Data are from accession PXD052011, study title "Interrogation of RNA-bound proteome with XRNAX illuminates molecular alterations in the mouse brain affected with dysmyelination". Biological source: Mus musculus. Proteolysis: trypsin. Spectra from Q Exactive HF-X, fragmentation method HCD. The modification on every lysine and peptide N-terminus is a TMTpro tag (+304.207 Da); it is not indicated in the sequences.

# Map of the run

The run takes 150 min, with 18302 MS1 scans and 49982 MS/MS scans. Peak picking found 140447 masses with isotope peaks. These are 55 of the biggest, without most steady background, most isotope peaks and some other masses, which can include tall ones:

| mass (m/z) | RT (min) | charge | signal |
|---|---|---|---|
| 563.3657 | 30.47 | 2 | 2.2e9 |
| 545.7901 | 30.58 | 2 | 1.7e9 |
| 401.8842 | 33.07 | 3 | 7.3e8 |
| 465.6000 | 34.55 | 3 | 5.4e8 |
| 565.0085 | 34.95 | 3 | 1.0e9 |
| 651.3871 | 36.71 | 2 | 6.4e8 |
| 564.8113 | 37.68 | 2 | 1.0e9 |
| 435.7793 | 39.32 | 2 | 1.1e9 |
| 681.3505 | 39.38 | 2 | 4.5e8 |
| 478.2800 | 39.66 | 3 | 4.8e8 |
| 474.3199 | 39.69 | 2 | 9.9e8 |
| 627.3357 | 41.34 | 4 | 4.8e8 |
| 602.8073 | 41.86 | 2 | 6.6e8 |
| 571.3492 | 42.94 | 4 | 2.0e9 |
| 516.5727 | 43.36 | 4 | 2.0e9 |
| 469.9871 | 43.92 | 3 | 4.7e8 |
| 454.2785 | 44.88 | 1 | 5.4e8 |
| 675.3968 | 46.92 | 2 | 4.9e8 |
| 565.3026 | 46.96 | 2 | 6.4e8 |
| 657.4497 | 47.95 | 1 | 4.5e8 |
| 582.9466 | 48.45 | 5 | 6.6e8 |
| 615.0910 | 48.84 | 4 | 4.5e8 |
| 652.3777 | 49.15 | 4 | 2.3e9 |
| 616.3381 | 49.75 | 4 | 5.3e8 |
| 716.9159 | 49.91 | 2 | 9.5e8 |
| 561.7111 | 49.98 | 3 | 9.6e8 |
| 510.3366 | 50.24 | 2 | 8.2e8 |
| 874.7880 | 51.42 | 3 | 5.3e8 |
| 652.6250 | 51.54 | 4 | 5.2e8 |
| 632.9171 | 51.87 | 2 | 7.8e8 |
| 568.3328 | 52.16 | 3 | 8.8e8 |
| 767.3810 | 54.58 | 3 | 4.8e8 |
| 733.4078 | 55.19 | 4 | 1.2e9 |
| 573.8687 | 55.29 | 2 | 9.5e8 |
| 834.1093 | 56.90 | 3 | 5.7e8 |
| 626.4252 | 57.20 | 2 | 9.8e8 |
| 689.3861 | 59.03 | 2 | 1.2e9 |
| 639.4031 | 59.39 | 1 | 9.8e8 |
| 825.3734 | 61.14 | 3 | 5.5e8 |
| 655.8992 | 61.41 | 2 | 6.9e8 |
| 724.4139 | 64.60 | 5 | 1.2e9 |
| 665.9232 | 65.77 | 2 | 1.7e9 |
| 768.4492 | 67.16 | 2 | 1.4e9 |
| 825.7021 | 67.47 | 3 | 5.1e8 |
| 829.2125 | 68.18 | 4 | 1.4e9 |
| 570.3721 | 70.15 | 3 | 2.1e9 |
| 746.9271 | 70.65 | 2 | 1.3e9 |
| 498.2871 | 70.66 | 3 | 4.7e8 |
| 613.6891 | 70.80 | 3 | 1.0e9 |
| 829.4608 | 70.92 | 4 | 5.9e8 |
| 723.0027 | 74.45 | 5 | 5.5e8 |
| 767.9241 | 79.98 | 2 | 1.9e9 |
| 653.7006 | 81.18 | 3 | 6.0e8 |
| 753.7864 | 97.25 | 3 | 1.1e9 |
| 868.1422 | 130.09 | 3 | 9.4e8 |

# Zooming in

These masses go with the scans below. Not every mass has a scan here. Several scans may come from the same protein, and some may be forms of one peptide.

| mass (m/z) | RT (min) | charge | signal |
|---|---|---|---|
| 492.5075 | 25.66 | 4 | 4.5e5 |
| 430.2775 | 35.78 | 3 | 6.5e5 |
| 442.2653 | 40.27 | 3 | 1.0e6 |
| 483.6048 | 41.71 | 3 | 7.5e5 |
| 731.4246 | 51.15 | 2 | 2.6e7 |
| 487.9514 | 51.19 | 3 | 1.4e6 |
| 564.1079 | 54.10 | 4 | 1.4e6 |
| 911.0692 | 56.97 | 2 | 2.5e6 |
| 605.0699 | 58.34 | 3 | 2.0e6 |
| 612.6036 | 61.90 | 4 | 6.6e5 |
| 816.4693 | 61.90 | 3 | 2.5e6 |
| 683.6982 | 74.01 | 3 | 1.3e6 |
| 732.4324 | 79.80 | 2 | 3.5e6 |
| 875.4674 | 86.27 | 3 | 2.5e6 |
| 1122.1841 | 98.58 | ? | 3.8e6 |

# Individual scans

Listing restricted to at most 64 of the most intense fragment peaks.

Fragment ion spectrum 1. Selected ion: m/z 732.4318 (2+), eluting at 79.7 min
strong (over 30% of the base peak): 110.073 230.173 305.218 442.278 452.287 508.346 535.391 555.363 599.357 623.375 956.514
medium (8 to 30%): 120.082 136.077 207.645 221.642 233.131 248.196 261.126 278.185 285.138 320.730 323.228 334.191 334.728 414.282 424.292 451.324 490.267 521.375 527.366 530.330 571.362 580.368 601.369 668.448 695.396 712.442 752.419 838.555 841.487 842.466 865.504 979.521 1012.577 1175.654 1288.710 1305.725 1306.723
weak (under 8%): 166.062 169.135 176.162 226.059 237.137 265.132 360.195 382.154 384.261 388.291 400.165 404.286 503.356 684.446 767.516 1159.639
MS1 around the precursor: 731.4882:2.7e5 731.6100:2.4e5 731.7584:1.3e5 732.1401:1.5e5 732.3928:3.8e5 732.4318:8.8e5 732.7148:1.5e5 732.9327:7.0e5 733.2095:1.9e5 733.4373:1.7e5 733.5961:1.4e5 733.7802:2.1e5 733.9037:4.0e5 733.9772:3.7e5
Assignments:
- imm(F), 120.082
- cleaved tag, 305.218
- a1, 424.292
- y1, 451.324
- b1, 452.287
- y2, 508.346
- a2, 571.362
- b2, 599.357
- y3, 623.375
- a3, 684.446
- b3, 712.442
- y4, 752.419
- b4, 841.487
- y5, 865.504
- b5, 956.514
- y6, 1012.577
Matches:
#1 FFLEN[Deamidated]GK (99%)

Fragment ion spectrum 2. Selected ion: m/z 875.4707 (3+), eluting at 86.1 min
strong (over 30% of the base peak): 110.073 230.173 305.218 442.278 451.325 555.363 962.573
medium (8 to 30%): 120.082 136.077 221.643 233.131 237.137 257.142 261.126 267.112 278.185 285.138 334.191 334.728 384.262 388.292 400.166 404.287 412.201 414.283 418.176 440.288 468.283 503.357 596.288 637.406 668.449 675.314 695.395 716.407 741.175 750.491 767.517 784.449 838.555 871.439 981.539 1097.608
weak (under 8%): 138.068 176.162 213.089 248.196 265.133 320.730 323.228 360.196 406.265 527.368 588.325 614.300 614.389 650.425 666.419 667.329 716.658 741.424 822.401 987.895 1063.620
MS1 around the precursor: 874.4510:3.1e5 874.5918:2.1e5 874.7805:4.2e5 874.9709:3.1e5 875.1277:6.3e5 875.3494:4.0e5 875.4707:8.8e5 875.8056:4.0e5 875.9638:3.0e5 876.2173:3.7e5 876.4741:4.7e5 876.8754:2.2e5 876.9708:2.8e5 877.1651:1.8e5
Assignments: -
Matches: no reliable match

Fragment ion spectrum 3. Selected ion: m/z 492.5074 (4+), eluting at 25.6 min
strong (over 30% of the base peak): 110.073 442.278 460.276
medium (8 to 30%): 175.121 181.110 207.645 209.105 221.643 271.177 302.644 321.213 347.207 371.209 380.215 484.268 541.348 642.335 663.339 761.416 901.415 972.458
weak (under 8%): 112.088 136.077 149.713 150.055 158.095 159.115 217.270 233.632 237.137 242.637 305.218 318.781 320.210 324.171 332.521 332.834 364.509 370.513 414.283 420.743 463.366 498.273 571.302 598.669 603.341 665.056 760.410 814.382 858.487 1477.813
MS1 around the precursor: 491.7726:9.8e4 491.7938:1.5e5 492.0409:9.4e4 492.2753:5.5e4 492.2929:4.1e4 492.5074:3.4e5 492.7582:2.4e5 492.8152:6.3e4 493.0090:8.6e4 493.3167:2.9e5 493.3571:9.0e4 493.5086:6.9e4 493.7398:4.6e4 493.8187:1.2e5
Assignments:
- imm(H), 110.073
- imm(R-NH3), 112.088
- y1-NH3, 158.095
- y1, 175.121
- HA-CO internal, 181.110
- HA internal, 209.105
- b1++, 221.643
- y4-H2O++, 233.632
- VH internal, 237.137
- y4++, 242.637
- b2++, 271.177
- cleaved tag, 305.218
- SVH internal, 324.171
- b6+++, 332.521
- y3, 347.207
- y11+++, 370.513
- b4-H2O++, 371.209
- b4++, 380.215
- a1, 414.283
- b5-H2O++, 420.743
- b1, 442.278
- y4, 484.268
- b6++, 498.273
- b2, 541.348
- y5, 571.302
- y6, 642.335
- b10++, 663.339
- y8, 814.382
- b5, 858.487
- y9, 901.415
- y10, 972.458
Matches:
#1 HVMSVHASGDASHTAR (99%)

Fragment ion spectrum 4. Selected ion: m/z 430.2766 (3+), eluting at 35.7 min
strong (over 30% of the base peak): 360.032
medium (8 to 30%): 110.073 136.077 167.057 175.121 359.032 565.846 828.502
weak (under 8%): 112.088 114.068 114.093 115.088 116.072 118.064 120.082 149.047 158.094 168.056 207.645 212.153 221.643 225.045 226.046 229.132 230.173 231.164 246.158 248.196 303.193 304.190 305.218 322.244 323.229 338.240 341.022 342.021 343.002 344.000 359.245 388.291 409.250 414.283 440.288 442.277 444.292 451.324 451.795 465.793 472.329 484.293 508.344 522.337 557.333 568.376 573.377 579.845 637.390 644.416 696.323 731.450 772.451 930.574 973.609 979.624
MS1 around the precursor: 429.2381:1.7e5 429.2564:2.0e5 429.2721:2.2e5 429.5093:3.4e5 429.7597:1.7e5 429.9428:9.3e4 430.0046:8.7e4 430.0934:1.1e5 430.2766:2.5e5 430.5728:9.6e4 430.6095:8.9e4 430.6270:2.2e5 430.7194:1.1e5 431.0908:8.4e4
Assignments:
- imm(R-NH3), 112.088
- y1-NH3, 158.094
- y1, 175.121
- y2-NH3, 229.132
- b1++, 231.164
- y2, 246.158
- cleaved tag, 305.218
- y3, 359.245
- b5++, 409.250
- b6++, 465.793
- y4, 472.329
- b7++, 522.337
- y5, 573.377
- y6, 644.416
- y7, 731.450
- y8, 828.502
- b6, 930.574
Matches:
#1 RPSATLIAR (99%)

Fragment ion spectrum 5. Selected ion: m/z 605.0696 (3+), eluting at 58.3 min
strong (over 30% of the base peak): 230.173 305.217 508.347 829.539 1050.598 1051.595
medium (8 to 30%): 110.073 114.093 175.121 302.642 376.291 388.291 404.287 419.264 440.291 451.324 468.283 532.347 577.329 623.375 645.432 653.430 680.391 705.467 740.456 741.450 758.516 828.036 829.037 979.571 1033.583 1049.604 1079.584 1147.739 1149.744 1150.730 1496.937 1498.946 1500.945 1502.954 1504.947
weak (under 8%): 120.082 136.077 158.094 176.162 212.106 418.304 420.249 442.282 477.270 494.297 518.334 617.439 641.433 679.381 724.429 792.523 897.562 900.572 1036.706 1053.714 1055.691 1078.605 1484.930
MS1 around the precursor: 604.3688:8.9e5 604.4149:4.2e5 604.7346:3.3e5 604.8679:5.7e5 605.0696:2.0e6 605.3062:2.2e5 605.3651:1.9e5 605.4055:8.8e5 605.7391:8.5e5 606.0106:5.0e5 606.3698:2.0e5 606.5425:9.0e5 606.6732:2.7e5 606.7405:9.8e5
Assignments:
- cleaved tag, 305.217
- a1, 376.291
- b1, 404.287
- y1, 451.324
- y2, 508.347
- b2, 532.347
- a3, 617.439
- y3, 623.375
- y6++, 641.433
- b3, 645.432
- b6++, 653.430
- b4, 758.516
- y4, 1055.691
Matches:
#1 VQLIKN[Deamidated]GK (99%)

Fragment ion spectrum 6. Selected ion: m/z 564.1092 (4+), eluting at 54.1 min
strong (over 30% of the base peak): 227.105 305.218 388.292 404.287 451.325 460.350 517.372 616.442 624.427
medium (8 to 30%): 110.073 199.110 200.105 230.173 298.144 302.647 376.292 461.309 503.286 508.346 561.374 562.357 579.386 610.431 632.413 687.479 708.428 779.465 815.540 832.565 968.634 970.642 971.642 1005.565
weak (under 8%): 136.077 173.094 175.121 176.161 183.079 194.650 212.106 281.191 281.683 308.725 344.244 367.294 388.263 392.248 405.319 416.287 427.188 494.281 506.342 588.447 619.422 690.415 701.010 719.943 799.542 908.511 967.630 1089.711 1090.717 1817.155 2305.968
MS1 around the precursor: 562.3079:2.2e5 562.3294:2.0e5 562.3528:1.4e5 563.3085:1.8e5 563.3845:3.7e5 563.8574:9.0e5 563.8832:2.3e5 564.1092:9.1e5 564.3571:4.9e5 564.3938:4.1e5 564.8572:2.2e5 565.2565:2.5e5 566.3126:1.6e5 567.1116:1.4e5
Assignments:
- PE-CO internal, 199.110
- AQ internal, 200.105
- PE internal, 227.105
- y2-NH3++, 281.683
- PEA internal, 298.144
- cleaved tag, 305.218
- a1, 376.292
- b1, 404.287
- PEAE internal, 427.188
- y1, 451.325
- y6-H2O++, 494.281
- y6++, 503.286
- b2, 517.372
- y2-H2O, 561.374
- y2-NH3, 562.357
- y2, 579.386
- a3, 588.447
- b3, 616.442
- b6++, 624.427
- AQK internal, 632.413
- b4, 687.479
- y3-H2O, 690.415
- y3, 708.428
- y4, 779.465
- b5, 815.540
- y5, 908.511
- y6, 1005.565
Matches:
#1 VIVAQKPEAEQK at M+1 (99%)

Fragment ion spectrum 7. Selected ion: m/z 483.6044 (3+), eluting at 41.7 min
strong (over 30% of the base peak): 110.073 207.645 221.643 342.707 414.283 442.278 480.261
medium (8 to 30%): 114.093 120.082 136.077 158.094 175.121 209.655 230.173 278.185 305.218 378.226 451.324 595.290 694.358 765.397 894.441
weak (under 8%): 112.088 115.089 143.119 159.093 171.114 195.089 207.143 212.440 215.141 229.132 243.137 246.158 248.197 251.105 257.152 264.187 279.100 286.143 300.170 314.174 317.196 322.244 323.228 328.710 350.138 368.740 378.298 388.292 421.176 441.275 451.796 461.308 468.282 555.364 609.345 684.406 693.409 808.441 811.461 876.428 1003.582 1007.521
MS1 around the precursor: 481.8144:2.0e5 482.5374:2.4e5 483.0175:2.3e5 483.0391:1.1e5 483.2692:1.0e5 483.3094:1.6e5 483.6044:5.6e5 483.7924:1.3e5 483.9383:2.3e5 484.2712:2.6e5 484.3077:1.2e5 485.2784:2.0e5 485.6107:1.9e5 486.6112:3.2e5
Assignments:
- imm(H), 110.073
- imm(R-NH3), 112.088
- imm(Y), 136.077
- AV-CO internal, 143.119
- y1-NH3, 158.094
- AV internal, 171.114
- y1, 175.121
- LQ[Deamidated]-CO internal, 215.141
- b1++, 221.643
- y2-NH3, 229.132
- LQ[Deamidated] internal, 243.137
- y2, 246.158
- DY-CO internal, 251.105
- b2++, 278.185
- DY internal, 279.100
- AVD internal, 286.143
- y3-NH3, 300.170
- cleaved tag, 305.218
- LQ[Deamidated]A internal, 314.174
- y3, 317.196
- b3++, 342.707
- DYA internal, 350.138
- b4++, 378.226
- a1, 414.283
- DYAA internal, 421.176
- b1, 442.278
- y4, 480.261
- b2, 555.364
- y5, 595.290
- b3, 684.406
- y6, 694.358
- y7, 765.397
- y8-H2O, 876.428
- y8, 894.441
- y9, 1007.521
Matches:
#1 HLQ[Deamidated]AVDYAAR (99%)

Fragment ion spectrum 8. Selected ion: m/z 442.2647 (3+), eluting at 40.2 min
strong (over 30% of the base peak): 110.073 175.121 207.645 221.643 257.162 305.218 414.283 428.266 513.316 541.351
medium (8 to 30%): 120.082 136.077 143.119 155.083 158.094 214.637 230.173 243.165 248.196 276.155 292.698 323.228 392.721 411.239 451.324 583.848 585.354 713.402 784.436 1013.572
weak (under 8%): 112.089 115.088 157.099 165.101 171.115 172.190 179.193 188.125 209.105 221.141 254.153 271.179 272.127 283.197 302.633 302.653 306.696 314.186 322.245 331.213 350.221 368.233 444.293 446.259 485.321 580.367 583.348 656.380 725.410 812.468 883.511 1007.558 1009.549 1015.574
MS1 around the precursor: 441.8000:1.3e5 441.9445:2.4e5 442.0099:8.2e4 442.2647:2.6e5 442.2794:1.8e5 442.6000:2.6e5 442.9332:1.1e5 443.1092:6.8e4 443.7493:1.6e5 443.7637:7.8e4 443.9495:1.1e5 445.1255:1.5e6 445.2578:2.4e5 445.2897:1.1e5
Assignments:
- imm(H), 110.073
- imm(R-NH3), 112.089
- AV-CO internal, 143.119
- PG internal, 155.083
- VG internal, 157.099
- y1-NH3, 158.094
- AV internal, 171.115
- y1, 175.121
- y4++, 214.637
- b1++, 221.643
- PGV internal, 254.153
- b2++, 257.162
- y5++, 271.179
- VGD internal, 272.127
- cleaved tag, 305.218
- b3++, 306.696
- y3-NH3, 314.186
- y3, 331.213
- b5++, 392.721
- y4-NH3, 411.239
- a1, 414.283
- y4, 428.266
- a2, 485.321
- b2, 513.316
- y5, 541.351
- y6, 656.380
- y7, 713.402
- b5, 784.436
- y8, 812.468
- y9, 883.511
Matches:
#1 HAVGDIPGVR (99%)

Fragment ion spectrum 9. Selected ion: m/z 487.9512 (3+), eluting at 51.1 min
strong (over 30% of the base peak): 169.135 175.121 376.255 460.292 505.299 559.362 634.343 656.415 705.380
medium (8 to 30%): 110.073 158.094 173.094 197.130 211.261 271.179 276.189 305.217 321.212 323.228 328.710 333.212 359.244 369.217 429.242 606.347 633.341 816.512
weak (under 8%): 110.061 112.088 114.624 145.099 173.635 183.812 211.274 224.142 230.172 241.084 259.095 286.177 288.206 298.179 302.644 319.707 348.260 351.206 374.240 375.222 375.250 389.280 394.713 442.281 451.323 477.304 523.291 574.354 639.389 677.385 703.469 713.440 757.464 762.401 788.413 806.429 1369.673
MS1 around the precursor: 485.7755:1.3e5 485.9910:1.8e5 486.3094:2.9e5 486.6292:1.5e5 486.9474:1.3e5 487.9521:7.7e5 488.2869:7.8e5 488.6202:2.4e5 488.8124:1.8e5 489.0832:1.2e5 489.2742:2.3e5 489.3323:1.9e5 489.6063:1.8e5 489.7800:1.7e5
Assignments:
- imm(R-NH3), 112.088
- AT-CO internal, 145.099
- y1-NH3, 158.094
- PV-CO internal, 169.135
- AT internal, 173.094
- y1, 175.121
- PV internal, 197.130
- EE-H2O internal, 241.084
- EE internal, 259.095
- y2-NH3, 271.179
- TAL internal, 286.177
- y2, 288.206
- TPV internal, 298.179
- cleaved tag, 305.217
- y6-H2O++, 319.707
- y6++, 328.710
- a1, 348.260
- y3, 359.244
- ATPV internal, 369.217
- b1, 376.255
- y4-H2O, 442.281
- y4, 460.292
- a2, 477.304
- b2, 505.299
- y5, 559.362
- a3, 606.347
- b3, 634.343
- y6-NH3, 639.389
- y6, 656.415
- a4, 677.385
- b4, 705.380
- y7, 757.464
- b5-H2O, 788.413
- b5, 806.429
Matches:
#1 AEEATPVTALR (99%)

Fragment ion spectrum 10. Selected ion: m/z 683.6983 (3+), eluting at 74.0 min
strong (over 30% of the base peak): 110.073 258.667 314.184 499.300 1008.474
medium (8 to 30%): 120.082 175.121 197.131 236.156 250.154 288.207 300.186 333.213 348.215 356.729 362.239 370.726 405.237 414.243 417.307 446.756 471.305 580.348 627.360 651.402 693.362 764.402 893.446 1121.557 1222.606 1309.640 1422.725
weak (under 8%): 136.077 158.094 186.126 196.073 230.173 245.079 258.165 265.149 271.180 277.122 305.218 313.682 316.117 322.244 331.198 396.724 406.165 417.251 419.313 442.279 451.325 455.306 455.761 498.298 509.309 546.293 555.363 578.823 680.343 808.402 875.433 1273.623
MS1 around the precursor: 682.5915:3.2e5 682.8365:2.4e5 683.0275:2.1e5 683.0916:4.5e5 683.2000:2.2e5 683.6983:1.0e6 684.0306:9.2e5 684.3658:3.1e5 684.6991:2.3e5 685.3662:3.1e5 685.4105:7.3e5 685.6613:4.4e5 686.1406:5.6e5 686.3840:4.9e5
Assignments:
- imm(H), 110.073
- imm(F), 120.082
- y1-NH3, 158.094
- y1, 175.121
- DE internal, 245.079
- b2++, 250.154
- y2-NH3, 271.180
- FE internal, 277.122
- y2, 288.207
- cleaved tag, 305.218
- b3++, 314.184
- DEA internal, 316.117
- b1, 362.239
- b4++, 370.726
- b5-H2O++, 405.237
- FEE internal, 406.165
- b5++, 414.243
- y3, 417.251
- b6-H2O++, 455.761
- a2, 471.305
- b2, 499.300
- y4, 546.293
- b8++, 578.823
- b3, 627.360
- y5, 693.362
- y6, 764.402
- b12-NH3++, 808.402
- y7-H2O, 875.433
- y7, 893.446
- y8, 1008.474
- y9, 1121.557
- y10, 1222.606
- y11, 1309.640
- y12, 1422.725
Matches:
#1 GHQLSTLDEAFEELR (99%)

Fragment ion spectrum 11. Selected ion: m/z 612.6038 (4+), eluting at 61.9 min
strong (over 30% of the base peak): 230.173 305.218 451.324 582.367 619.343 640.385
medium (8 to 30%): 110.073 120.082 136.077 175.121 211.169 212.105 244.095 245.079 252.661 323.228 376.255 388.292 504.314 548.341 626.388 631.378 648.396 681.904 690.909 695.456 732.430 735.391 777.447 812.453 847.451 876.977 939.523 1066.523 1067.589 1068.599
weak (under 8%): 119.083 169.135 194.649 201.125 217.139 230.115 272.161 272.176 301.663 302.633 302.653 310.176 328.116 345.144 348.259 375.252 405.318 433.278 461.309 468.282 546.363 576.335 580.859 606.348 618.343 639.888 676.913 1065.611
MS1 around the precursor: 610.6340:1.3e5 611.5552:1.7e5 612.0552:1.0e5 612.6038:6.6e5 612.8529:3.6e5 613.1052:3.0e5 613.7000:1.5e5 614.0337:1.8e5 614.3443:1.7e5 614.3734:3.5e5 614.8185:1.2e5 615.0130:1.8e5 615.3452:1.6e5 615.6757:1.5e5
Assignments:
- TQ-H2O internal, 212.105
- TQ internal, 230.115
- QD internal, 244.095
- DE internal, 245.079
- cleaved tag, 305.218
- TQD internal, 345.144
- a1, 348.259
- b1, 376.255
- y1, 451.324
- b2, 504.314
- DK internal, 548.341
- y2, 582.367
- b3, 619.343
- b6-H2O++, 631.378
- b6++, 640.385
- b7-H2O++, 681.904
- b7++, 690.909
- y3, 695.456
- b4, 732.430
- DKTQ internal, 777.447
- b9++, 812.453
- b5, 847.451
- b10++, 876.977
- y5, 939.523
- y6, 1067.589
Matches:
#1 AQDLDKTQDELMK (99%)

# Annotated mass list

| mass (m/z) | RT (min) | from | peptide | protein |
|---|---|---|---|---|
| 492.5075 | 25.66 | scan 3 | HVMSVHASGDASHTAR | Epb41l3 |
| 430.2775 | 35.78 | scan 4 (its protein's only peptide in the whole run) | RPSATLIAR | Slc25a18 (rests on one peptide) |
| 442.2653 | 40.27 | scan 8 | HAVGDIPGVR | Rps23 |
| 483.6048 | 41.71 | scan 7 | HLQ[Deamidated]AVDYAAR | Sv2a |
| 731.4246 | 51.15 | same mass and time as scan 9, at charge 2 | AEEATPVTALR | Epb41l3 |
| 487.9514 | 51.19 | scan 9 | AEEATPVTALR | Epb41l3 |
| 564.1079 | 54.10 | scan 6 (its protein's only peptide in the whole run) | VIVAQKPEAEQK at M+1 | Cwc22 (rests on one peptide) |
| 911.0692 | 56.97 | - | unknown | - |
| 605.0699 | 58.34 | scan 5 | VQLIKN[Deamidated]GK | Rps23 |
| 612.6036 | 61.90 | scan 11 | AQDLDKTQDELMK | Epb41l3 |
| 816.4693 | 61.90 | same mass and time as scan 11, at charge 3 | AQDLDKTQDELMK | Epb41l3 |
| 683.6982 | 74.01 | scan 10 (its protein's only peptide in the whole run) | GHQLSTLDEAFEELR | Trim44 (rests on one peptide) |
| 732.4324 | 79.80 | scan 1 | FFLEN[Deamidated]GK | Sv2a |
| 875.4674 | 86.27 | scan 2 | unknown | - |
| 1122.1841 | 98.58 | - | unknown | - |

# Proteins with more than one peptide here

- Scans 1 and 7: 2 peptides of Synaptic vesicle glycoprotein 2A (Sv2a, Q9JIS5). These scans cover residues 360-366 and 474-483 of its 742 residues.
- Scans 3, 9 and 11: 3 peptides of Band 4.1-like protein 3 (Epb41l3, Q9WV92). These scans cover residues 514-524, 557-569 and 701-716 of its 929 residues.
- Scans 5 and 8: 2 peptides of Small ribosomal subunit protein uS12 (Rps23, P62267). These scans cover residues 72-79 and 110-119 of its 143 residues.